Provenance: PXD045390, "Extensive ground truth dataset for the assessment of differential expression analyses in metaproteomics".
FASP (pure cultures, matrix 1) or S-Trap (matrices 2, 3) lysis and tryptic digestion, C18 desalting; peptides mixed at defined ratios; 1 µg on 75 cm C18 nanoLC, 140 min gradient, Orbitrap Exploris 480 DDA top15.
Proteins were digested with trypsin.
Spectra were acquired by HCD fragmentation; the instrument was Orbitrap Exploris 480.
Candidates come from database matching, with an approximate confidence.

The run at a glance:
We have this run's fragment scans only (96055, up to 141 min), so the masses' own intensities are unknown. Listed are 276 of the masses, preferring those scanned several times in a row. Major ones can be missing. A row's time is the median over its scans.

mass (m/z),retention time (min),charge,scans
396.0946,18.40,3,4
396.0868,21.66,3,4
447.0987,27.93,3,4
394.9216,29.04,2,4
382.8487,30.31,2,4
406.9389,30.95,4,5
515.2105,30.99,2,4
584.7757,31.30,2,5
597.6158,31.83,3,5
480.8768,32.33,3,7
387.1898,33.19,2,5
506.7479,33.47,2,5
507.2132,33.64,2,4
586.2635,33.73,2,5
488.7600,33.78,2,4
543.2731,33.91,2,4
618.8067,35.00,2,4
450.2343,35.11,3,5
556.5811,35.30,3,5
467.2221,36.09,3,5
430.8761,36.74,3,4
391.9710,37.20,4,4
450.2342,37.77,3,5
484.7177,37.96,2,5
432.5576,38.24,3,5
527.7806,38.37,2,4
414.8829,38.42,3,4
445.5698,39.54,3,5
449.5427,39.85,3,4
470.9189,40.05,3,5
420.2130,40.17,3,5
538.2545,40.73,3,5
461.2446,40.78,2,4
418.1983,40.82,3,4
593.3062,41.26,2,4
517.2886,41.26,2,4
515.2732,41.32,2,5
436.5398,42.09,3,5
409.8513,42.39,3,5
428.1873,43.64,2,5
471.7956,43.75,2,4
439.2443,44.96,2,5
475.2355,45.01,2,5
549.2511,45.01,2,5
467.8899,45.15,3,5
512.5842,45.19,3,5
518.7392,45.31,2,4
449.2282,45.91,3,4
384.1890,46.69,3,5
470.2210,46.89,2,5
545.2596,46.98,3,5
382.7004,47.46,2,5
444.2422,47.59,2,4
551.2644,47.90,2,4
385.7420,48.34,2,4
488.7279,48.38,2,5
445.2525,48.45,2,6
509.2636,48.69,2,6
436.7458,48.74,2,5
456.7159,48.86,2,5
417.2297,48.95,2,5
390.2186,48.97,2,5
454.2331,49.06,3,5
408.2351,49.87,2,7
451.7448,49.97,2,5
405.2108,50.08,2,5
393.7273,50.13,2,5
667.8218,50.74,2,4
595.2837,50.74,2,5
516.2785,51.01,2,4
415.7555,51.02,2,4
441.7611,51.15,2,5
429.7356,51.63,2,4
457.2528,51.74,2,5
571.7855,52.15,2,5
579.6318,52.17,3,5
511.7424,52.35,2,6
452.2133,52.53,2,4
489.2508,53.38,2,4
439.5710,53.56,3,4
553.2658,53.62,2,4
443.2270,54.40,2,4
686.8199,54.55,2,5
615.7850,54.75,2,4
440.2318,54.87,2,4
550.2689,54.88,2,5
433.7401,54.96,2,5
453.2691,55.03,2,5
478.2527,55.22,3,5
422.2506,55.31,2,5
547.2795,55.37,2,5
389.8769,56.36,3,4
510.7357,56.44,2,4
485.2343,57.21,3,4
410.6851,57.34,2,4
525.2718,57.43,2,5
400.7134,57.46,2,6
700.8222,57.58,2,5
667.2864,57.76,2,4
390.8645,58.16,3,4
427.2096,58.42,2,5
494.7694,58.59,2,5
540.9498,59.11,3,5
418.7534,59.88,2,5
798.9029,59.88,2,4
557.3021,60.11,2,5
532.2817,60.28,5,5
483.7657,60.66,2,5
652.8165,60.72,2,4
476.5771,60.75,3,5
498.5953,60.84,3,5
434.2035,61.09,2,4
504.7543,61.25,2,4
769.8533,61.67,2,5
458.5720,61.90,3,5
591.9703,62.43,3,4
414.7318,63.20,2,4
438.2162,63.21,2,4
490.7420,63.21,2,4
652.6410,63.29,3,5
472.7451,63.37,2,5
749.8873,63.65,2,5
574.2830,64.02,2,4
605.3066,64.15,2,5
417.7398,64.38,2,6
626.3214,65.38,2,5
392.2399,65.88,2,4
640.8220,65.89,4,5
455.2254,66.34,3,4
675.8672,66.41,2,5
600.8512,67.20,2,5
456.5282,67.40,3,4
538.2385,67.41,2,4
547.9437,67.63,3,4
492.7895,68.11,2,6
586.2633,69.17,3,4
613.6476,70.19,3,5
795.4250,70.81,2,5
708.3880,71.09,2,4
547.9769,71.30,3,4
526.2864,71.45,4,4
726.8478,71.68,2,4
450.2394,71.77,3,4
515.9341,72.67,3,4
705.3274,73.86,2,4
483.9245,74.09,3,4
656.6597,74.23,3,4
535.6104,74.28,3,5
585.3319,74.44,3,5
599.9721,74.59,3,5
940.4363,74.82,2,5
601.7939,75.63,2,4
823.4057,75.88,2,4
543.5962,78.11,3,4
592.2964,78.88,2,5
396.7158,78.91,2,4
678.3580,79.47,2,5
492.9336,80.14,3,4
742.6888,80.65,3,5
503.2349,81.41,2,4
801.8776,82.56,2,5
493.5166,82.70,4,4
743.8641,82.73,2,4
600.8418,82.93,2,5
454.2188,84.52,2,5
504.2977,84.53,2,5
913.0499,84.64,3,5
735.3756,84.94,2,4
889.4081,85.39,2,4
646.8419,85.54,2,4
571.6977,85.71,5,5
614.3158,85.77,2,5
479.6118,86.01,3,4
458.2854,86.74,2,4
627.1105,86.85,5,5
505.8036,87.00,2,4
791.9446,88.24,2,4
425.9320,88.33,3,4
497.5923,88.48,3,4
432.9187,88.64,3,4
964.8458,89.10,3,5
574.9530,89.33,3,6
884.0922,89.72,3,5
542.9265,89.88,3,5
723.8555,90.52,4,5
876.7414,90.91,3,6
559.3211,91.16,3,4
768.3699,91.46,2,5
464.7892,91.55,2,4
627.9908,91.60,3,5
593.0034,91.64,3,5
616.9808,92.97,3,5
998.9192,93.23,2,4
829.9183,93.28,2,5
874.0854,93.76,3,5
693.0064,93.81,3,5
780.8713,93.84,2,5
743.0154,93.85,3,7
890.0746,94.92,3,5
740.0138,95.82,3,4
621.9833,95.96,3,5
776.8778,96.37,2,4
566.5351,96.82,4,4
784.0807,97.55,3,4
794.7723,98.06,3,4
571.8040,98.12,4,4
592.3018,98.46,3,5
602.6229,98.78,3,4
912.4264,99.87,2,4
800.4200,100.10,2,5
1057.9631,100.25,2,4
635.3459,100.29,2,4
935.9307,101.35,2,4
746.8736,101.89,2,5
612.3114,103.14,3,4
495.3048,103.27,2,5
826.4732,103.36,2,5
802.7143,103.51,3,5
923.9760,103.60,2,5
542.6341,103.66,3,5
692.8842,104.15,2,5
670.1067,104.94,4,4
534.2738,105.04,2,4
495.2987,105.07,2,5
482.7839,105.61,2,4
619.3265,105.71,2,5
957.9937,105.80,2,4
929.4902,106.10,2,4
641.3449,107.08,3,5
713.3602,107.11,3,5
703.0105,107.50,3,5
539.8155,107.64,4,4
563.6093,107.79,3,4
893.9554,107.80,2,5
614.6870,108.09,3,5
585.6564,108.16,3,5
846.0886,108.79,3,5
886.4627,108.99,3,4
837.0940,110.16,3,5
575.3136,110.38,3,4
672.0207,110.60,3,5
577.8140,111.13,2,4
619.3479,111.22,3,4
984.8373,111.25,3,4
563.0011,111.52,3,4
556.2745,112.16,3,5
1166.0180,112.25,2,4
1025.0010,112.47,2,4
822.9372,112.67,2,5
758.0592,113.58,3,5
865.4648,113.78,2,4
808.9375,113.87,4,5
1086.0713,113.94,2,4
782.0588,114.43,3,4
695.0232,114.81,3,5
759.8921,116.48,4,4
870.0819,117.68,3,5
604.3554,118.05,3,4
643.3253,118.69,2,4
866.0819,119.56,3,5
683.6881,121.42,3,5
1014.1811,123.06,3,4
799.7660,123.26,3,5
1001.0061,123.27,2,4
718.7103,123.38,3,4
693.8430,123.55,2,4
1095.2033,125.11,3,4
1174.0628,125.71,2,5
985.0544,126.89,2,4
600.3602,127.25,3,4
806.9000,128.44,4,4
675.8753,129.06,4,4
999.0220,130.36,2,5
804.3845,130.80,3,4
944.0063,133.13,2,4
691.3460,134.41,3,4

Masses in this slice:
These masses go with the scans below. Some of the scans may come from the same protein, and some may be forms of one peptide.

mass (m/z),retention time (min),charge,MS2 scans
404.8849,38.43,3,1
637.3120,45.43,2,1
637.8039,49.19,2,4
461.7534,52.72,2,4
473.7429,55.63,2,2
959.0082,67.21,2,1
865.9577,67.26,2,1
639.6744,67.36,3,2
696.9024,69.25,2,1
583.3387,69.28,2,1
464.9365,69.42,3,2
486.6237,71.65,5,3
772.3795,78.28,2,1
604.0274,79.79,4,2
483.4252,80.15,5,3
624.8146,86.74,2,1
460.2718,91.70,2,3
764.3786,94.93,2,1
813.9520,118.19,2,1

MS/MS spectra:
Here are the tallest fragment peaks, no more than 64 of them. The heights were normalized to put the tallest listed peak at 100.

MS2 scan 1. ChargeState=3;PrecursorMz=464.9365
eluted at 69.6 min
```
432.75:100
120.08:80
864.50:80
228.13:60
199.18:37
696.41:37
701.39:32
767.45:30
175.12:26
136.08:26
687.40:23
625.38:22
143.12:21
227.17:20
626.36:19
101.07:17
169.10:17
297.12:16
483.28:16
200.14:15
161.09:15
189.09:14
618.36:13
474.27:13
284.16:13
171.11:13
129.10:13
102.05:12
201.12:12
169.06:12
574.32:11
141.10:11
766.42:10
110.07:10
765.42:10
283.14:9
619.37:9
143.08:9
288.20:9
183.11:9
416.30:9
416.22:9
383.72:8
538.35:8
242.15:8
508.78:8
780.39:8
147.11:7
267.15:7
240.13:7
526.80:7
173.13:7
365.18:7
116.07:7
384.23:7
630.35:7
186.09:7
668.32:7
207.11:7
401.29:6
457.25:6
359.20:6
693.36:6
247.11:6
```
Matched peaks: 175.12 = y1, 288.20 = y2, 401.29 = y3, 538.35 = y4, 625.38 = y5, 696.41 = y6, 767.45 = y7, 384.23 = y7++, 864.50 = y8, 432.75 = y8++, 483.28 = y9++, 526.80 = y10++, 228.13 = b3, 474.27 = y9-H2O++, 200.14 = a3, 141.10 = PA-CO internal, 143.08 = AA internal, 143.12 = GI-CO internal, 161.09 = ST-CO internal, 169.10 = PA internal, 171.11 = GI internal, 173.13 = LS-CO internal, 183.11 = LS-H2O internal, 189.09 = ST internal, 199.18 = IL-CO internal, 201.12 = LS internal, 227.17 = IL internal, 240.13 = PAA internal, 110.07 = immonium H
Likeliest peptide: GGILSTPAASHIIR
Certainty: secure
Alternative assignments: none found
Protein: phosphoglucomutase (alpha-D-glucose-1,6-bisphosphate-dependent) (pgm, Q1MBS6, Rhizobium johnstonii)

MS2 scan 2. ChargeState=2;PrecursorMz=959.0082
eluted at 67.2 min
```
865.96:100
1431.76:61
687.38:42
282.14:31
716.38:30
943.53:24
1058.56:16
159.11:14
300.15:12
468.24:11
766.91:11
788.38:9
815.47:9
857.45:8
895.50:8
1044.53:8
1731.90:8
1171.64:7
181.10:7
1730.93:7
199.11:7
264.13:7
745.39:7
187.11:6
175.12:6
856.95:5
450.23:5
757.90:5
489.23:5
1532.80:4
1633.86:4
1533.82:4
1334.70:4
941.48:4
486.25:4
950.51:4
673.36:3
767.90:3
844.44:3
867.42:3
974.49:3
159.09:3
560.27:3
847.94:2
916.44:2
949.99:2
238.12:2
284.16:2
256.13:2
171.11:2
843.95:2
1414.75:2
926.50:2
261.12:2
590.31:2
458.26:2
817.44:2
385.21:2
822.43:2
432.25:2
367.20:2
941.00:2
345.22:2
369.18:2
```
Matched peaks: 175.12 = y1, 345.22 = y3, 687.38 = y7, 815.47 = y8, 943.53 = y9, 1058.56 = y10, 1171.64 = y11, 1334.70 = y12, 1431.76 = y13, 716.38 = y13++, 1532.80 = y14, 766.91 = y14++, 1633.86 = y15, 865.96 = y16++, 187.11 = b2, 284.16 = b3, 385.21 = b4, 486.25 = b5, 974.49 = b9, 926.50 = y9-NH3, 1414.75 = y13-NH3, 757.90 = y14-H2O++, 856.95 = y16-H2O++, 857.45 = y16-NH3++, 367.20 = b4-H2O, 468.24 = b5-H2O, 159.11 = a2, 458.26 = a5, 949.99 = precursor-H2O++, 171.11 = GL internal, 181.10 = PT-H2O internal, 199.11 = PT internal, 238.12 = PGT-H2O internal, 256.13 = PGT internal, 261.12 = PY internal, 282.14 = PTT-H2O internal, 300.15 = PTT internal, 489.23 = PYLD internal, 560.27 = PTTPY internal, 673.36 = PTTPYL internal, 745.39 = PYLDQK internal
Likeliest peptide: SVPTTPYLDQKPGTSGLR
Certainty: secure
Alternative assignments: none found
Protein: phosphoglucomutase (alpha-D-glucose-1,6-bisphosphate-dependent) (pgm, Q1MBS6, Rhizobium johnstonii)

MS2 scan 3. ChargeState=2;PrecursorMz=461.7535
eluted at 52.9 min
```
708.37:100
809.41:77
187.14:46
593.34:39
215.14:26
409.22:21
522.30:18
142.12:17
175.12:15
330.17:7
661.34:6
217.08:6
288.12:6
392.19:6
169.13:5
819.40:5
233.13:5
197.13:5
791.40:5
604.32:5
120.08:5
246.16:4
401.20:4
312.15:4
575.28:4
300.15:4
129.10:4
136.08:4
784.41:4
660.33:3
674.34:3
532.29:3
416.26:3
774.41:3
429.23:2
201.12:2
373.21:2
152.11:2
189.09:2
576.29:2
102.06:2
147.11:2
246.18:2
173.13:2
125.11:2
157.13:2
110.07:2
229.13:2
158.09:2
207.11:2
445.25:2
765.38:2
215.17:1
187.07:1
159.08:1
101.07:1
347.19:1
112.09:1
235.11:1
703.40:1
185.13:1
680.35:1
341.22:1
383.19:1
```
Matched peaks: 175.12 = y1, 246.16 = y2, 409.22 = y3, 522.30 = y4, 593.34 = y5, 708.37 = y6, 809.41 = y7, 215.14 = b2, 330.17 = b3, 401.20 = b4, 158.09 = y1-NH3, 229.13 = y2-NH3, 392.19 = y3-NH3, 791.40 = y7-H2O, 197.13 = b2-H2O, 312.15 = b3-H2O, 383.19 = b4-H2O, 187.14 = a2, 373.21 = a4, 157.13 = AI-CO internal, 159.08 = DA-CO internal, 185.13 = AI internal, 187.07 = DA internal, 189.09 = TD-CO internal, 207.11 = YA-CO internal, 217.08 = TD internal, 235.11 = YA internal, 288.12 = TDA internal, 300.15 = DAI internal, 112.09 = immonium R-NH3, 136.08 = immonium Y
Likeliest peptide: ITDAIYAR
Certainty: secure
Alternative assignments: none found
Protein: phosphoglucomutase (alpha-D-glucose-1,6-bisphosphate-dependent) (pgm, Q1MBS6, Rhizobium johnstonii)

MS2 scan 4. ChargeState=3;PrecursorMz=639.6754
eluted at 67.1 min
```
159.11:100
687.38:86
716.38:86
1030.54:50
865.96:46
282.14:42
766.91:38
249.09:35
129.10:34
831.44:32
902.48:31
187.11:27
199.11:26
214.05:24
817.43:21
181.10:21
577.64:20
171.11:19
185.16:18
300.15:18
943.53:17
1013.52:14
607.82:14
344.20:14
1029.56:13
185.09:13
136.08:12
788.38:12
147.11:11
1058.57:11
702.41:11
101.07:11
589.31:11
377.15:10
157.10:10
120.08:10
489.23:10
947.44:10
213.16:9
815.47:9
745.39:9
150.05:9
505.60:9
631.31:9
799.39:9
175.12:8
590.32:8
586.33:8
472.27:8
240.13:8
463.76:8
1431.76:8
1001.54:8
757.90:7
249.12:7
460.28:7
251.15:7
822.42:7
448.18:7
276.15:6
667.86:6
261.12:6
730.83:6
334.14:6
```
The same neutral mass as scan 2, in a different charge state and at about the same time. Recurring here: that scan's y7, y8, y9, y10, y13, y13++, y14++ and y16++.
Matched peaks: 175.12 = y1, 590.32 = y6, 687.38 = y7, 344.20 = y7++, 815.47 = y8, 943.53 = y9, 472.27 = y9++, 1058.57 = y10, 586.33 = y11++, 667.86 = y12++, 1431.76 = y13, 716.38 = y13++, 766.91 = y14++, 817.43 = y15++, 865.96 = y16++, 577.64 = y16+++, 187.11 = b2, 463.76 = y9-NH3++, 757.90 = y14-H2O++, 159.11 = a2, 171.11 = GL internal, 181.10 = PT-H2O internal, 199.11 = PT internal, 261.12 = PY internal, 282.14 = PTT-H2O internal, 300.15 = PTT internal, 489.23 = PYLD internal, 745.39 = PYLDQK internal, 101.07 = immonium Q, 136.08 = immonium Y
Likeliest peptide: SVPTTPYLDQKPGTSGLR
Certainty: secure
Alternative assignments: none found
Protein: phosphoglucomutase (alpha-D-glucose-1,6-bisphosphate-dependent) (pgm, Q1MBS6, Rhizobium johnstonii)
Looks chimeric with: TM[+15.9949]QAELEALEK (2+), giving 147.11 = y1, 249.09 = b2, 276.15 = y2, 377.15 = b3, 448.18 = b4, 460.28 = y4, 831.44 = y7, 902.48 = y8, 1030.54 = y9

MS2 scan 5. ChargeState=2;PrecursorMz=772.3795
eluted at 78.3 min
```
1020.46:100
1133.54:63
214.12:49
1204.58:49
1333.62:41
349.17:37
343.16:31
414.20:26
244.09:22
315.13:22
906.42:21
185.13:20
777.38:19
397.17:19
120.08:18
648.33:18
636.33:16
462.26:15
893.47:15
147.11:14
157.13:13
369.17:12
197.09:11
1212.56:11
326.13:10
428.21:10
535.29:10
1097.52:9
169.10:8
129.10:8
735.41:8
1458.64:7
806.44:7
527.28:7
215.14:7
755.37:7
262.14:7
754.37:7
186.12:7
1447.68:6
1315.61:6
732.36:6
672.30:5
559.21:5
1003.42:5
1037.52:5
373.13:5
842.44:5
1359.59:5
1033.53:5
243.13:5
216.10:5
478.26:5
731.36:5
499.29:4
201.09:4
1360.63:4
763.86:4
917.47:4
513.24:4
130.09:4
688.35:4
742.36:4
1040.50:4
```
Matched peaks: 147.11 = y1, 478.26 = y4, 535.29 = y5, 636.33 = y6, 735.41 = y7, 806.44 = y8, 893.47 = y9, 1040.50 = y10, 1097.52 = y11, 1212.56 = y12, 185.13 = b2, 129.10 = y1-H2O, 130.09 = y1-NH3, 1033.53 = y11-CH4SO, 157.13 = a2, 763.86 = precursor-NH3++, 120.08 = immonium F
Likeliest peptide: IAFDGM[+15.9949]SAVTGPYAK
Certainty: secure
Alternative assignments: none found
Protein: phosphoglucomutase (alpha-D-glucose-1,6-bisphosphate-dependent) (pgm, Q1MBS6, Rhizobium johnstonii)

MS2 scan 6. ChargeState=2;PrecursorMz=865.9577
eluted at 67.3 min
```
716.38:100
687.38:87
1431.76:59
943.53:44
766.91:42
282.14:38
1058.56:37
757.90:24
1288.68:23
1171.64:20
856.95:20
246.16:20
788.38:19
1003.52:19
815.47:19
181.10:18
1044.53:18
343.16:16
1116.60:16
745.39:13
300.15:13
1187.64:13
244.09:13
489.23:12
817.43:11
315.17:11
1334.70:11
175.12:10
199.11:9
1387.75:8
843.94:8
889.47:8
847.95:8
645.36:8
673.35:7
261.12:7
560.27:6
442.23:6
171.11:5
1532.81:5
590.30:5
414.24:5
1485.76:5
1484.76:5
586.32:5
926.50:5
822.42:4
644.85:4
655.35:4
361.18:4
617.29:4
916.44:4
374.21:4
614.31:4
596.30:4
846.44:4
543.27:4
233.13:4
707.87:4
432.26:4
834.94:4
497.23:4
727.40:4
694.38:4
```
Compared with scan 2, the neutral mass is about 186.10 Da lighter. Recurring here: scan 2's y9, y10, y11, y12, y13, y13++, y14 and y14++. Shifted by that mass: that scan's b4 to 199.11 (b2 here), b5 to 300.15 (b3 here), b9 to 788.38 (b7 here).
Matched peaks: 175.12 = y1, 432.26 = y4, 687.38 = y7, 815.47 = y8, 943.53 = y9, 1058.56 = y10, 1171.64 = y11, 586.32 = y11++, 1334.70 = y12, 1431.76 = y13, 716.38 = y13++, 1532.81 = y14, 766.91 = y14++, 817.43 = y15++, 199.11 = b2, 300.15 = b3, 560.27 = b5, 673.35 = b6, 788.38 = b7, 916.44 = b8, 1044.53 = b9, 926.50 = y9-NH3, 707.87 = y13-NH3++, 757.90 = y14-H2O++, 181.10 = b2-H2O, 282.14 = b3-H2O, 655.35 = b6-H2O, 171.11 = a2, 645.36 = a6, 856.95 = precursor-H2O++, 233.13 = PY-CO internal, 244.09 = DQ internal, 261.12 = PY internal, 343.16 = PGTS internal, 374.21 = PYL internal, 617.29 = PYLDQ internal, 745.39 = PYLDQK internal
Likeliest peptide: PTTPYLDQKPGTSGLR
Certainty: secure
Alternative assignments: none found
Protein: phosphoglucomutase (alpha-D-glucose-1,6-bisphosphate-dependent) (pgm, Q1MBS6, Rhizobium johnstonii)

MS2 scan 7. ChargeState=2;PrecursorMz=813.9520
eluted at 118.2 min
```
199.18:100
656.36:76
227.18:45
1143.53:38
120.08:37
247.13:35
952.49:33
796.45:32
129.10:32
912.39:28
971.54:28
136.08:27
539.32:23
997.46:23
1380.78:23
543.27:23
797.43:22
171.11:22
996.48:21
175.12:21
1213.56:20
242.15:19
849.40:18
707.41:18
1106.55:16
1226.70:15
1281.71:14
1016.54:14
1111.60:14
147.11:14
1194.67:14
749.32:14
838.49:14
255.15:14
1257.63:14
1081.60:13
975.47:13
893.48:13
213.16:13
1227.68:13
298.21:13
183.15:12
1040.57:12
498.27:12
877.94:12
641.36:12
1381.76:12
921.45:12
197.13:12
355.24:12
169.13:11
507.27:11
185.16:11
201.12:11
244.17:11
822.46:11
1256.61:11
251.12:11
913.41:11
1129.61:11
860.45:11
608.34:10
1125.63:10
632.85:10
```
Matched peaks: 247.13 = y2, 971.54 = y10, 171.11 = b2, 543.27 = b5, 656.36 = b6, 1081.60 = b11, 1194.67 = b12, 1281.71 = b13, 641.36 = b13++, 1380.78 = b14, 632.85 = b13-NH3++, 539.32 = PGGTIL internal
Likeliest peptide: IGKDELPGGTILSVID
Certainty: probable
Alternative assignments: none found
Protein: phosphoglucomutase (alpha-D-glucose-1,6-bisphosphate-dependent) (pgm, Q1MBS6, Rhizobium johnstonii)

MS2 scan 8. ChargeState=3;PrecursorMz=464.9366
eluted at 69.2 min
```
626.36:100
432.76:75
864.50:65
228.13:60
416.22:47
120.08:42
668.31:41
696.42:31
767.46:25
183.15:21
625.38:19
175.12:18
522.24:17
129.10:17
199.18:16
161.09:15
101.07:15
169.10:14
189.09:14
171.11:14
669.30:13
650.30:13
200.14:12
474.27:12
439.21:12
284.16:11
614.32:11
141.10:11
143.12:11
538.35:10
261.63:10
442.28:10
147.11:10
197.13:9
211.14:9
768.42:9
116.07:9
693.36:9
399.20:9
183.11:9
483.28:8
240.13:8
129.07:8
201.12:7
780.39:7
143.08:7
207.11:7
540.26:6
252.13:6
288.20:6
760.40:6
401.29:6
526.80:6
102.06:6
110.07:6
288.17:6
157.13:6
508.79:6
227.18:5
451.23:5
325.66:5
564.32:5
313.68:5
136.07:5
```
Same precursor as scan 1 and at about the same time. Shared peaks include that scan's y4, y5, y6, y7, y8, y8++, y9++ and y10++.
Matched peaks: 175.12 = y1, 288.20 = y2, 401.29 = y3, 538.35 = y4, 625.38 = y5, 696.42 = y6, 767.46 = y7, 864.50 = y8, 432.76 = y8++, 483.28 = y9++, 526.80 = y10++, 228.13 = b3, 768.42 = b9, 474.27 = y9-H2O++, 200.14 = a3, 141.10 = PA-CO internal, 143.08 = AA internal, 143.12 = GI-CO internal, 161.09 = ST-CO internal, 169.10 = PA internal, 171.11 = GI internal, 183.11 = LS-H2O internal, 189.09 = ST internal, 199.18 = IL-CO internal, 201.12 = LS internal, 227.18 = IL internal, 240.13 = PAA internal, 110.07 = immonium H
Likeliest peptide: GGILSTPAASHIIR
Certainty: secure
Alternative assignments: none found
Protein: phosphoglucomutase (alpha-D-glucose-1,6-bisphosphate-dependent) (pgm, Q1MBS6, Rhizobium johnstonii)
Looks chimeric with: HGPFTQVPLPGSR (3+), giving 416.22 = y4, 439.21 = b4, 540.26 = b5, 626.36 = y6, 668.31 = b6

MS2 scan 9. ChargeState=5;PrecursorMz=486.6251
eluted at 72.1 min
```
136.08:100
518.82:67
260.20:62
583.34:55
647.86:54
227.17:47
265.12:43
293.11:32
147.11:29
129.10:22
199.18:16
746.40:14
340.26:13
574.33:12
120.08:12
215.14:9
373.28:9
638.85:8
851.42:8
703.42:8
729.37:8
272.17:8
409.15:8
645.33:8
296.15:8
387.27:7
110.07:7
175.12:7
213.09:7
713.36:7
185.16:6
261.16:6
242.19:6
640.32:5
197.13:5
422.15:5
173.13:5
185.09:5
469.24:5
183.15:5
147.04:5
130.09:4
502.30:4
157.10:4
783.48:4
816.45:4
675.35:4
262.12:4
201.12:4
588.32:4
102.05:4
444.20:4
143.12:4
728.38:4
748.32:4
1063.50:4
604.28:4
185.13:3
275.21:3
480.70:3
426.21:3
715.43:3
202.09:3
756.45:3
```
Matched peaks: 147.11 = y1, 444.20 = y3, 640.32 = y5, 851.42 = y7, 426.21 = y7++, 1063.50 = y9, 604.28 = y16+++, 262.12 = b2, 409.15 = b3, 129.10 = y1-H2O, 130.09 = y1-NH3, 110.07 = immonium H, 120.08 = immonium F
Likeliest peptide: NFM[+15.9949]PLPDFGGHHPDPNPVHC[+57.0215]K
Certainty: probable
Alternative assignments: none found
Protein: phosphoglucomutase (alpha-D-glucose-1,6-bisphosphate-dependent) (pgm, Q1MBS6, Rhizobium johnstonii)
Looks chimeric with: YEEPRPIADIVR (3+), giving 175.12 = y1, 293.11 = b2, 387.27 = y3, 422.15 = b3, 502.30 = y4, 783.48 = y7

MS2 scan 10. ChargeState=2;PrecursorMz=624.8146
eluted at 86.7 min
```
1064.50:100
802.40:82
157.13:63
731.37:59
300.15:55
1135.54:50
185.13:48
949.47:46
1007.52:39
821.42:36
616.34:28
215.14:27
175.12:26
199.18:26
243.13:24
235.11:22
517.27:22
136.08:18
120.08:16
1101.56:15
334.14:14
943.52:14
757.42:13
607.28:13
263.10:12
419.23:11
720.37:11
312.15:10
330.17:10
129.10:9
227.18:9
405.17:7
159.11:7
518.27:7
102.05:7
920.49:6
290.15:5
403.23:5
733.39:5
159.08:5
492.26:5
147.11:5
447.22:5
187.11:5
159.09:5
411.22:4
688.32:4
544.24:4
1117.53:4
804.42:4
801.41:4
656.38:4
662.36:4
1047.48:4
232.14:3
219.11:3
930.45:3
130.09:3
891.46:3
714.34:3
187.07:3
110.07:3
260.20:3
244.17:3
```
Matched peaks: 175.12 = y1, 290.15 = y2, 403.23 = y3, 517.27 = y4, 616.34 = y5, 731.37 = y6, 802.40 = y7, 949.47 = y8, 1064.50 = y9, 1135.54 = y10, 185.13 = b2, 300.15 = b3, 447.22 = b4, 518.27 = b5, 1047.48 = y9-NH3, 1117.53 = y10-H2O, 714.34 = b7-H2O, 157.13 = a2, 419.23 = a4, 159.08 = AD-CO internal, 187.07 = AD internal, 219.11 = FA internal, 235.11 = DF-CO internal, 263.10 = DF internal, 334.14 = ADF internal, 405.17 = ADFA internal, 120.08 = immonium F
Likeliest peptide: IADFADVNLDR
Certainty: secure
Alternative assignments: none found
Protein: phosphoglucomutase (alpha-D-glucose-1,6-bisphosphate-dependent) (pgm, Q1MBS6, Rhizobium johnstonii)
Looks chimeric with: LESVTLDM[+15.9949]LGR (2+), giving 232.14 = y2, 243.13 = b2, 330.17 = b3, 492.26 = y4, 607.28 = y5, 720.37 = y6, 821.42 = y7, 920.49 = y8, 1007.52 = y9

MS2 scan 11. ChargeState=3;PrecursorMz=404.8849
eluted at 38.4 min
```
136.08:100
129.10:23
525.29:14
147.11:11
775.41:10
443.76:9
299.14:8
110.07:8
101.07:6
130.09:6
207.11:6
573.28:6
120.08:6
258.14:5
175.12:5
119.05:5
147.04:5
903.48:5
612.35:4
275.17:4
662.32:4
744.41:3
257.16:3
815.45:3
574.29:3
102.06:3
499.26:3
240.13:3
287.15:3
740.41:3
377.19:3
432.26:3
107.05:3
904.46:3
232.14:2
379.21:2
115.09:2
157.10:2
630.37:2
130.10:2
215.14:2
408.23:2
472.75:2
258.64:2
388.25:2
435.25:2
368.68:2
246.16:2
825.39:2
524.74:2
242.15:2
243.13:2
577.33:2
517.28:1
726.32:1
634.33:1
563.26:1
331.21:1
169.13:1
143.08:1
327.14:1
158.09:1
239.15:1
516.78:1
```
Matched peaks: 147.11 = y1, 275.17 = y2, 388.25 = y3, 443.76 = y7++, 525.29 = y8++, 327.14 = b2, 299.14 = b4++, 726.32 = b5, 825.39 = b6, 129.10 = y1-H2O, 130.09 = y1-NH3, 257.16 = y2-H2O, 258.14 = y2-NH3, 435.25 = y7-NH3++, 516.78 = y8-NH3++, 242.15 = IQ internal, 499.26 = NREV internal, 101.07 = immonium Q, 102.06 = immonium E, 136.08 = immonium Y, 517.28 = y8-NH3++ 13C
Likeliest peptide: YYNREVIQK
Certainty: secure
Alternative assignments: none found
Protein: phosphoglucomutase (alpha-D-glucose-1,6-bisphosphate-dependent) (pgm, Q1MBS6, Rhizobium johnstonii)

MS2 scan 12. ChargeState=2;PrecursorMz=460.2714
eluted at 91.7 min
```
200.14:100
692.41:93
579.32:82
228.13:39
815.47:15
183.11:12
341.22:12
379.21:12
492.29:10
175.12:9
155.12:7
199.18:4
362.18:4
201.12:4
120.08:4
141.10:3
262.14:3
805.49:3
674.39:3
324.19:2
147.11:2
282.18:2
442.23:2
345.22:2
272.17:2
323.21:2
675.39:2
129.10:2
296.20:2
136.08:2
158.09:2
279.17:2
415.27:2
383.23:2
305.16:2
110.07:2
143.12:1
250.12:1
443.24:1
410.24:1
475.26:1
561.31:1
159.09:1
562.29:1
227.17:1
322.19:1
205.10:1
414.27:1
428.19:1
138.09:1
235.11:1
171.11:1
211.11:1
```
Matched peaks: 175.12 = y1, 322.19 = y2, 379.21 = y3, 492.29 = y4, 579.32 = y5, 692.41 = y6, 805.49 = y7, 228.13 = b2, 341.22 = b3, 158.09 = y1-NH3, 305.16 = y2-NH3, 362.18 = y3-NH3, 475.26 = y4-NH3, 561.31 = y5-H2O, 562.29 = y5-NH3, 674.39 = y6-H2O, 675.39 = y6-NH3, 211.11 = b2-NH3, 323.21 = b3-H2O, 324.19 = b3-NH3, 410.24 = b4-H2O, 200.14 = a2, 143.12 = LG-CO internal, 171.11 = LG internal, 183.11 = IS-H2O internal, 199.18 = LI-CO internal, 201.12 = IS internal, 205.10 = GF internal, 227.17 = LI internal, 120.08 = immonium F
Likeliest peptide: NLISLGFR
Certainty: secure
Alternative assignments: none found
Protein: phosphoglucomutase (alpha-D-glucose-1,6-bisphosphate-dependent) (pgm, Q1MBS6, Rhizobium johnstonii)

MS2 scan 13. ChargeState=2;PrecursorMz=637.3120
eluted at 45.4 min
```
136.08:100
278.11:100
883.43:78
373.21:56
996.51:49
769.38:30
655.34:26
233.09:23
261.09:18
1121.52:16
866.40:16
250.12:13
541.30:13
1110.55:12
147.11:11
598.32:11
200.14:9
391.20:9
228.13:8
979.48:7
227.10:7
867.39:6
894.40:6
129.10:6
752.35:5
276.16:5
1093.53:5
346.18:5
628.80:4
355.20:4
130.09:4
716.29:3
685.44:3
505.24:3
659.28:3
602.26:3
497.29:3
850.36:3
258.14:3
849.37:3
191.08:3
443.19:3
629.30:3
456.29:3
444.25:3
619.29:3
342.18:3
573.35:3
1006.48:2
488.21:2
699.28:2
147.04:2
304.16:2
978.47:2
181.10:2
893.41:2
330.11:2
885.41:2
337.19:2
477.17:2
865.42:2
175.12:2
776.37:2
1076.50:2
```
Matched peaks: 147.11 = y1, 276.16 = y2, 373.21 = y3, 444.25 = y4, 541.30 = y5, 598.32 = y6, 655.34 = y7, 769.38 = y8, 883.43 = y9, 996.51 = y10, 1110.55 = y11, 278.11 = b2, 391.20 = b3, 505.24 = b4, 619.29 = b5, 129.10 = y1-H2O, 130.09 = y1-NH3, 258.14 = y2-H2O, 355.20 = y3-H2O, 752.35 = y8-NH3, 865.42 = y9-H2O, 866.40 = y9-NH3, 979.48 = y10-NH3, 1093.53 = y11-NH3, 261.09 = b2-NH3, 488.21 = b4-NH3, 602.26 = b5-NH3, 659.28 = b6-NH3, 716.29 = b7-NH3, 250.12 = a2, 628.80 = precursor-NH3++, 200.14 = NI-CO internal, 227.10 = PE internal, 228.13 = NI internal, 342.18 = NIN internal, 136.08 = immonium Y
Likeliest peptide: YNINNGGPAPEK
Certainty: secure
Alternative assignments: none found
Protein: phosphoglucomutase (alpha-D-glucose-1,6-bisphosphate-dependent) (pgm, Q1MBS6, Rhizobium johnstonii)

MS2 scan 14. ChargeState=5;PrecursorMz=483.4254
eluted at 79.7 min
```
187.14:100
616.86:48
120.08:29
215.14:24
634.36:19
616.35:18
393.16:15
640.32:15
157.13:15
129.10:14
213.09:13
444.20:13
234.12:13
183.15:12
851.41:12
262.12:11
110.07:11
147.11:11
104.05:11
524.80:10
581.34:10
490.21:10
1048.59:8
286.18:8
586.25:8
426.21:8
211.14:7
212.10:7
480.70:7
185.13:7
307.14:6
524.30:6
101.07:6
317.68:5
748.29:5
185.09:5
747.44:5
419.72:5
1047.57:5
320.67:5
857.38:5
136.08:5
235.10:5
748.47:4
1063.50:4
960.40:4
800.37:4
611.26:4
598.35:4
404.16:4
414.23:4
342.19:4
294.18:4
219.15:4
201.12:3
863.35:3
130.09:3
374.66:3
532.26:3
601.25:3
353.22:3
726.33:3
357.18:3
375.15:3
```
Compared with scan 9, the neutral mass is about 16.00 Da lighter. Recurring here: that scan's b2, y1, y3, y5, y7, y7++ and y9. Moved by the same mass: scan 9's b3 to 393.16.
Matched peaks: 147.11 = y1, 307.14 = y2, 444.20 = y3, 640.32 = y5, 320.67 = y5++, 851.41 = y7, 426.21 = y7++, 1063.50 = y9, 532.26 = y9++, 726.33 = y13++, 857.38 = y15++, 262.12 = b2, 393.16 = b3, 490.21 = b4, 129.10 = y1-H2O, 130.09 = y1-NH3, 375.15 = b3-H2O, 234.12 = a2, 342.19 = MPL internal, 611.26 = PDFGGH internal, 104.05 = immonium M, 110.07 = immonium H, 120.08 = immonium F
Likeliest peptide: NFMPLPDFGGHHPDPNPVHC[+57.0215]K
Certainty: secure
Alternative assignments: none found
Protein: phosphoglucomutase (alpha-D-glucose-1,6-bisphosphate-dependent) (pgm, Q1MBS6, Rhizobium johnstonii)

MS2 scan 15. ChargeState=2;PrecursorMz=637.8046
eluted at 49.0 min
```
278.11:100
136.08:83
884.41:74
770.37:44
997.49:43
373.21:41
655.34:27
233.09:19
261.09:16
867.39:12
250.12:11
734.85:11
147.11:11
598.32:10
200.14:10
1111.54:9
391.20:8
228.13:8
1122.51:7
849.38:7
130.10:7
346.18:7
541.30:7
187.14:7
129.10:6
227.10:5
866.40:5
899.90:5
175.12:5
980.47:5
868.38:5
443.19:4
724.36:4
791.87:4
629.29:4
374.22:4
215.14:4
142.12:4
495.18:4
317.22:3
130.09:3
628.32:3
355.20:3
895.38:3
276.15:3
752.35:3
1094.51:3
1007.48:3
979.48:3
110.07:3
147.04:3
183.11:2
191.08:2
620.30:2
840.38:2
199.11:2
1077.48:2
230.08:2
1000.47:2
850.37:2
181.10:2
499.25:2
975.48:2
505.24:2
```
Relative to scan 13, this peptide measures about 0.99 Da heavier. Recurring here: that scan's b3, b4, y1, y2, y3, y5, y6 and y7. Shifted by that mass: scan 13's y8 to 770.37, y9 to 884.41, y10 to 997.49, y11 to 1111.54.
Matched peaks: 147.11 = y1, 276.15 = y2, 373.21 = y3, 541.30 = y5, 598.32 = y6, 655.34 = y7, 770.37 = y8, 884.41 = y9, 997.49 = y10, 499.25 = y10++, 1111.54 = y11, 278.11 = b2, 391.20 = b3, 505.24 = b4, 129.10 = y1-H2O, 130.09 = y1-NH3, 355.20 = y3-H2O, 752.35 = y8-H2O, 866.40 = y9-H2O, 867.39 = y9-NH3, 979.48 = y10-H2O, 980.47 = y10-NH3, 1094.51 = y11-NH3, 261.09 = b2-NH3, 250.12 = a2, 629.29 = precursor-NH3++, 199.11 = PE-CO internal, 200.14 = NI-CO internal, 227.10 = PE internal, 228.13 = NI internal, 230.08 = NN[+0.9840] internal, 136.08 = immonium Y
Likeliest peptide: YNINN[+0.9840]GGPAPEK
Certainty: secure
Alternative assignments: none found
Protein: phosphoglucomutase (alpha-D-glucose-1,6-bisphosphate-dependent) (pgm, Q1MBS6, Rhizobium johnstonii)

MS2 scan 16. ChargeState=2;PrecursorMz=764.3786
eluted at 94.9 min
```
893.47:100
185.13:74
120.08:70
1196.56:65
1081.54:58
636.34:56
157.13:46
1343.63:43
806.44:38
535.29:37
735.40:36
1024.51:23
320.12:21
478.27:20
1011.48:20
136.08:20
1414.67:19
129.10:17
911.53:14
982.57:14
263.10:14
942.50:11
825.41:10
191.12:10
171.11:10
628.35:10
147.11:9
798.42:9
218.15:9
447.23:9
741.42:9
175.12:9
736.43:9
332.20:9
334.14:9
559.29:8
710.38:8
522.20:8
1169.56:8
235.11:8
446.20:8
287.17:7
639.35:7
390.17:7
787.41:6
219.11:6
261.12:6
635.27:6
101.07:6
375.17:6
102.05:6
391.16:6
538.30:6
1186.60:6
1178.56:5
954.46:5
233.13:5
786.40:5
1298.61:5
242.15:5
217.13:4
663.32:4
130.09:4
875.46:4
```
Relative to scan 5, the neutral mass is about 16.00 Da lighter. Shared peaks include that scan's b2, y1, y4, y5, y6, y7, y8 and y9. Shifted by that mass: that scan's y10 to 1024.51, y11 to 1081.54, y12 to 1196.56.
Matched peaks: 147.11 = y1, 218.15 = y2, 478.27 = y4, 535.29 = y5, 636.34 = y6, 735.40 = y7, 806.44 = y8, 893.47 = y9, 1024.51 = y10, 1081.54 = y11, 1196.56 = y12, 1343.63 = y13, 1414.67 = y14, 185.13 = b2, 332.20 = b3, 447.23 = b4, 129.10 = y1-H2O, 130.09 = y1-NH3, 875.46 = y9-H2O, 1178.56 = y12-H2O, 663.32 = y13-H2O++, 157.13 = a2, 171.11 = AV internal, 191.12 = AF-CO internal, 219.11 = AF internal, 233.13 = PY-CO internal, 235.11 = YA internal, 261.12 = PY internal, 263.10 = FD internal, 320.12 = FDG internal, 334.14 = AFD internal, 391.16 = AFDG internal, 120.08 = immonium F, 136.08 = immonium Y
Likeliest peptide: IAFDGMSAVTGPYAK
Certainty: secure
Alternative assignments: none found
Protein: phosphoglucomutase (alpha-D-glucose-1,6-bisphosphate-dependent) (pgm, Q1MBS6, Rhizobium johnstonii)
Looks chimeric with: EDGGYITPYESAGEDATYISR (3+), giving 175.12 = y1, 538.30 = y4, 635.27 = b6, 639.35 = y5, 710.38 = y6, 825.41 = y7, 1011.48 = y9

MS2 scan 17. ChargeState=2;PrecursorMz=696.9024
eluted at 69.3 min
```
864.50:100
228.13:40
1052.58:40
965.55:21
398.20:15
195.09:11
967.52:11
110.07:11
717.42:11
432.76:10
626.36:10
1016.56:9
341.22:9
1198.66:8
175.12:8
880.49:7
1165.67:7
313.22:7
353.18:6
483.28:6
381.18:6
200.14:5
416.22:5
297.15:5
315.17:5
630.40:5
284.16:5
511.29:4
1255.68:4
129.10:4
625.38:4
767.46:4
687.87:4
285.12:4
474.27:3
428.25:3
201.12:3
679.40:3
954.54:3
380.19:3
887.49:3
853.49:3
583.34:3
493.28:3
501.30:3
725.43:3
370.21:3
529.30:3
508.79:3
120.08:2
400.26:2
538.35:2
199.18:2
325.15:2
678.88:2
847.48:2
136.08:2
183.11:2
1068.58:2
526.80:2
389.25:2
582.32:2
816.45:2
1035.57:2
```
The same neutral mass as scan 8, at another charge and at about the same time. Shared peaks include that scan's y1, y4, y5, y7, y8, y8++, y9++ and y10++.
Matched peaks: 175.12 = y1, 538.35 = y4, 625.38 = y5, 767.46 = y7, 864.50 = y8, 432.76 = y8++, 965.55 = y9, 483.28 = y9++, 1052.58 = y10, 526.80 = y10++, 1165.67 = y11, 583.34 = y11++, 228.13 = b3, 341.22 = b4, 428.25 = b5, 529.30 = b6, 847.48 = y8-NH3, 474.27 = y9-H2O++, 511.29 = b6-H2O, 200.14 = a3, 313.22 = a4, 501.30 = a6, 183.11 = LS-H2O internal, 201.12 = LS internal, 110.07 = immonium H
Likeliest peptide: GGILSTPAASHIIR
Certainty: secure
Alternative assignments: none found
Protein: phosphoglucomutase (alpha-D-glucose-1,6-bisphosphate-dependent) (pgm, Q1MBS6, Rhizobium johnstonii)
Looks chimeric with: HGPFTQVPLPGSR (2+), giving 195.09 = b2, 626.36 = y6, 725.43 = y7, 954.54 = y9, 1198.66 = y11, 1255.68 = y12

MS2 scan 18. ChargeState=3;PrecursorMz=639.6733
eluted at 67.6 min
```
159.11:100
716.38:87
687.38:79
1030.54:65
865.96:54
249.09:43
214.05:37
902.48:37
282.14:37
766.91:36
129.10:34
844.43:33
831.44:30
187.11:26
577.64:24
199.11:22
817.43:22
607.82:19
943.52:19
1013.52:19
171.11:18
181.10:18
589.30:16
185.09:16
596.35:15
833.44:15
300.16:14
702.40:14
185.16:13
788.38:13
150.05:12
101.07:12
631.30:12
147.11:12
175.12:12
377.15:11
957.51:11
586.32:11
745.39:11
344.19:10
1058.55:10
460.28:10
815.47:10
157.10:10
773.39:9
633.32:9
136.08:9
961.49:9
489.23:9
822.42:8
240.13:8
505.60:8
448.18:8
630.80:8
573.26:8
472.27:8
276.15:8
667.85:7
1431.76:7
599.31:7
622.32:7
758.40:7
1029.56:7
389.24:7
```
Same neutral mass as scan 2, at another charge and at about the same time. Shared peaks include scan 2's y7, y8, y9, y10, y13, y13++, y14++ and y16++.
Matched peaks: 175.12 = y1, 687.38 = y7, 344.19 = y7++, 815.47 = y8, 943.52 = y9, 472.27 = y9++, 1058.55 = y10, 586.32 = y11++, 667.85 = y12++, 1431.76 = y13, 716.38 = y13++, 766.91 = y14++, 817.43 = y15++, 865.96 = y16++, 577.64 = y16+++, 187.11 = b2, 758.40 = y14-NH3++, 159.11 = a2, 282.14 = PTT-H2O internal, 300.16 = PTT internal, 489.23 = PYLD internal, 745.39 = PYLDQK internal, 101.07 = immonium Q, 136.08 = immonium Y
Likeliest peptide: SVPTTPYLDQKPGTSGLR
Certainty: secure
Alternative assignments: none found
Protein: phosphoglucomutase (alpha-D-glucose-1,6-bisphosphate-dependent) (pgm, Q1MBS6, Rhizobium johnstonii)
Looks chimeric with: TM[+15.9949]QAELEALEK (2+), giving 147.11 = y1, 249.09 = b2, 276.15 = y2, 377.15 = b3, 389.24 = y3, 460.28 = y4, 702.40 = y6, 831.44 = y7, 902.48 = y8, 1030.54 = y9

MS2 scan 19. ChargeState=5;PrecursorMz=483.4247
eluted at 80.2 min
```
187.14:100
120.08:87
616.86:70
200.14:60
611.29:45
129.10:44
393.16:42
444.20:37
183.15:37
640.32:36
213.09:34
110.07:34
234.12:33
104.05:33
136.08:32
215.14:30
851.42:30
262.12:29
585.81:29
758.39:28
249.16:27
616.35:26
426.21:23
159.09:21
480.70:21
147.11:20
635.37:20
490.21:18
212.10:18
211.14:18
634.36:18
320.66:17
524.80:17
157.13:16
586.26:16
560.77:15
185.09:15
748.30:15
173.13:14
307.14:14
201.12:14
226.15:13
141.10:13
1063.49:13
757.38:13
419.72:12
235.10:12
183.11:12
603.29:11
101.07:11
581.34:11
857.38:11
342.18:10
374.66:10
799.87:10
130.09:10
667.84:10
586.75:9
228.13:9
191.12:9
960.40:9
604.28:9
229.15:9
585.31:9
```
The same precursor as scan 14 and at about the same time. Recurring here: that scan's y2, y3, y5, y5++, y7, y7++, y9 and y15++.
Matched peaks: 147.11 = y1, 307.14 = y2, 444.20 = y3, 640.32 = y5, 320.66 = y5++, 851.42 = y7, 426.21 = y7++, 1063.49 = y9, 799.87 = y14++, 857.38 = y15++, 262.12 = b2, 393.16 = b3, 490.21 = b4, 603.29 = b5, 129.10 = y1-H2O, 130.09 = y1-NH3, 234.12 = a2, 342.18 = MPL internal, 104.05 = immonium M, 110.07 = immonium H, 120.08 = immonium F
Likeliest peptide: NFMPLPDFGGHHPDPNPVHC[+57.0215]K
Certainty: secure
Alternative assignments: none found
Protein: phosphoglucomutase (alpha-D-glucose-1,6-bisphosphate-dependent) (pgm, Q1MBS6, Rhizobium johnstonii)

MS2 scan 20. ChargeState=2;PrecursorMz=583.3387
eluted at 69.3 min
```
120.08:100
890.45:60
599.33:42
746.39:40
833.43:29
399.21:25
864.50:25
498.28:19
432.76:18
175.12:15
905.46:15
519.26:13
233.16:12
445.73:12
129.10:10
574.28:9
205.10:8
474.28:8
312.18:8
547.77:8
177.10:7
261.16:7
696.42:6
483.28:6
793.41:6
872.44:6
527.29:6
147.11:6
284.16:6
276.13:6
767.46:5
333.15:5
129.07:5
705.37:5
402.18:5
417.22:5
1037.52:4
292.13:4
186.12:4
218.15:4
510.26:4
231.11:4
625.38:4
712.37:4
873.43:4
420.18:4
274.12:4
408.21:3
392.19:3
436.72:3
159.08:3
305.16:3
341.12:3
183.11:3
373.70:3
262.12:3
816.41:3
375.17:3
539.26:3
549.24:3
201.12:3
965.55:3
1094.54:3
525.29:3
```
Relative to scan 1, this peptide measures about 227.12 Da lighter. Shared peaks include that scan's y1, y5, y6, y7, y8, y8++ and y9++.
Matched peaks: 175.12 = y1, 625.38 = y5, 696.42 = y6, 767.46 = y7, 864.50 = y8, 432.76 = y8++, 965.55 = y9, 483.28 = y9++, 201.12 = b2, 474.28 = y9-H2O++, 183.11 = b2-H2O, 284.16 = b3-H2O
Likeliest peptide: LSTPAASHIIR
Certainty: secure
Alternative assignments: none found
Protein: phosphoglucomutase (alpha-D-glucose-1,6-bisphosphate-dependent) (pgm, Q1MBS6, Rhizobium johnstonii)

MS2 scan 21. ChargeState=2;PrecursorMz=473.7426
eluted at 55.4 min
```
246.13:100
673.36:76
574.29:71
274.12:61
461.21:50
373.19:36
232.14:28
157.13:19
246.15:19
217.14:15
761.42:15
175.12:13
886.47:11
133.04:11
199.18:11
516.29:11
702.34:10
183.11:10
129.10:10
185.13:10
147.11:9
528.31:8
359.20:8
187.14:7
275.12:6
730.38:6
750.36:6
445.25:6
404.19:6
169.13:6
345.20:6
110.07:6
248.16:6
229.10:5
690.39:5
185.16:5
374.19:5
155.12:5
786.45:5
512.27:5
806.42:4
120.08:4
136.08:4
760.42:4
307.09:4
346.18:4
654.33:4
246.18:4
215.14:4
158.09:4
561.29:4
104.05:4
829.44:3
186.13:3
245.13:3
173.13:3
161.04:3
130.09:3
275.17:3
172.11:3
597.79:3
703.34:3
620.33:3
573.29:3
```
Matched peaks: 175.12 = y1, 232.14 = y2, 404.19 = y4, 461.21 = y5, 574.29 = y6, 673.36 = y7, 786.45 = y8, 274.12 = b2, 373.19 = b3, 158.09 = y1-NH3, 133.04 = a1, 246.13 = a2, 345.20 = a3
Likeliest peptide: C[+57.0215]LVIGGDGR
Certainty: secure
Alternative assignments: none found
Protein: phosphoglucomutase (alpha-D-glucose-1,6-bisphosphate-dependent) (pgm, Q1MBS6, Rhizobium johnstonii)
Looks chimeric with: ILGNHGVDVAVNGR (3+), giving 346.18 = y3, 445.25 = y4, 516.29 = y5, 806.42 = b8, 886.47 = y9

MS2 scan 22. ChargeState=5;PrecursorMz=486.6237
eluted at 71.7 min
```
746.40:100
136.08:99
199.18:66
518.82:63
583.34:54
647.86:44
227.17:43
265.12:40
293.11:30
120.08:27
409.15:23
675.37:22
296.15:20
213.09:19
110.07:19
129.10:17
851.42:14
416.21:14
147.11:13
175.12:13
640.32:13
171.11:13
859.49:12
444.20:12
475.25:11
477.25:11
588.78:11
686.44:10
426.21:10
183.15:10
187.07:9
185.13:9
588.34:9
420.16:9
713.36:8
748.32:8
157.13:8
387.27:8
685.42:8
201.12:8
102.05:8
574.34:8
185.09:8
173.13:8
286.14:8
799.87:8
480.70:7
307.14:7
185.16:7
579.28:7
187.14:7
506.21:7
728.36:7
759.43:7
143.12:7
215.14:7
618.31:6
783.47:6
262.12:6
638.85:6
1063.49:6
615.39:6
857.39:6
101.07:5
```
Same precursor as scan 9 and at about the same time. Shared peaks include scan 9's b2, b3, y1, y3, y5, y7, y7++ and y9.
Matched peaks: 147.11 = y1, 307.14 = y2, 444.20 = y3, 640.32 = y5, 851.42 = y7, 426.21 = y7++, 1063.49 = y9, 799.87 = y14++, 857.39 = y15++, 262.12 = b2, 409.15 = b3, 506.21 = b4, 129.10 = y1-H2O, 110.07 = immonium H, 120.08 = immonium F
Likeliest peptide: NFM[+15.9949]PLPDFGGHHPDPNPVHC[+57.0215]K
Certainty: secure
Alternative assignments: none found
Protein: phosphoglucomutase (alpha-D-glucose-1,6-bisphosphate-dependent) (pgm, Q1MBS6, Rhizobium johnstonii)
Looks chimeric with: LLASLGDGVK (2+), giving 227.17 = b2, 475.25 = y5, 675.37 = y7, 746.40 = y8, 859.49 = y9

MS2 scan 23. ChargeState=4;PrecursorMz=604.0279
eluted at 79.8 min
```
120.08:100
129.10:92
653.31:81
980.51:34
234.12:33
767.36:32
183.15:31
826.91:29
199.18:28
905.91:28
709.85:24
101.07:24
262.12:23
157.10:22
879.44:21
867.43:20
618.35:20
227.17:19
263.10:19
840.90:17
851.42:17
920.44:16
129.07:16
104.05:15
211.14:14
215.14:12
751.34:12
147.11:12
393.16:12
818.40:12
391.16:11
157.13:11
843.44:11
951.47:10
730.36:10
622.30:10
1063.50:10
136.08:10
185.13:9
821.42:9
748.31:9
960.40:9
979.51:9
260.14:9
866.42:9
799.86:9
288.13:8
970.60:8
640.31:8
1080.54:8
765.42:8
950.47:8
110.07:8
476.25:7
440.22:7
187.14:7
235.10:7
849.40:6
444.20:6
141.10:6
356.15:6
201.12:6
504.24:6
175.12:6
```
Same neutral mass as scan 19, in a different charge state and at about the same time. The peaks in common include scan 19's b2, b3, y1, y3, y5, y7, y9 and y14++.
Matched peaks: 147.11 = y1, 444.20 = y3, 640.31 = y5, 851.42 = y7, 1063.50 = y9, 799.86 = y14++, 905.91 = y16++, 262.12 = b2, 393.16 = b3, 129.10 = y1-H2O, 234.12 = a2, 104.05 = immonium M, 110.07 = immonium H, 120.08 = immonium F
Likeliest peptide: NFMPLPDFGGHHPDPNPVHC[+57.0215]K
Certainty: probable
Alternative assignments: none found
Protein: phosphoglucomutase (alpha-D-glucose-1,6-bisphosphate-dependent) (pgm, Q1MBS6, Rhizobium johnstonii)
Looks chimeric with: GAFDLPEEAKESASAMR (3+), giving 129.07 = b2, 175.12 = y1, 391.16 = b4, 504.24 = b5, 622.30 = y6, 751.34 = y7, 950.47 = y9

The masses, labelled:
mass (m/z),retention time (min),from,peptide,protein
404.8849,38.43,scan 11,YYNREVIQK,pgm
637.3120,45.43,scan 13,YNINNGGPAPEK,pgm
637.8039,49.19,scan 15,YNINN[+0.9840]GGPAPEK,pgm
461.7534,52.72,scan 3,ITDAIYAR,pgm
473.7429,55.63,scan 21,C[+57.0215]LVIGGDGR,pgm
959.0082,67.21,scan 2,SVPTTPYLDQKPGTSGLR,pgm
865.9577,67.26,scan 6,PTTPYLDQKPGTSGLR,pgm
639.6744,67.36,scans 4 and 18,SVPTTPYLDQKPGTSGLR,pgm
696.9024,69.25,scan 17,GGILSTPAASHIIR,pgm
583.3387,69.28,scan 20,LSTPAASHIIR,pgm
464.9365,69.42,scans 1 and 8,GGILSTPAASHIIR,pgm
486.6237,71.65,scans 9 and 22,NFM[+15.9949]PLPDFGGHHPDPNPVHC[+57.0215]K,pgm
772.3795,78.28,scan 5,IAFDGM[+15.9949]SAVTGPYAK,pgm
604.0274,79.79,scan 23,NFMPLPDFGGHHPDPNPVHC[+57.0215]K,pgm
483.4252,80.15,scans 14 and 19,NFMPLPDFGGHHPDPNPVHC[+57.0215]K,pgm
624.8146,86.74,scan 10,IADFADVNLDR,pgm
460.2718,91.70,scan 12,NLISLGFR,pgm
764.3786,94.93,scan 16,IAFDGMSAVTGPYAK,pgm
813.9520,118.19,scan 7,IGKDELPGGTILSVID,pgm

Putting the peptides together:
- Scans 1, 2, 3, 4, 5, 6, 7, 8, 9, 10, 11, 12, 13, 14, 15, 16, 17, 18, 19, 20, 21, 22 and 23: 13 peptides of phosphoglucomutase (alpha-D-glucose-1,6-bisphosphate-dependent) (pgm, Q1MBS6, Rhizobium johnstonii). These scans cover residues 4-21, 51-68, 86-99, 126-145, 154-180, 200-222 and 238-258 of its 543 residues.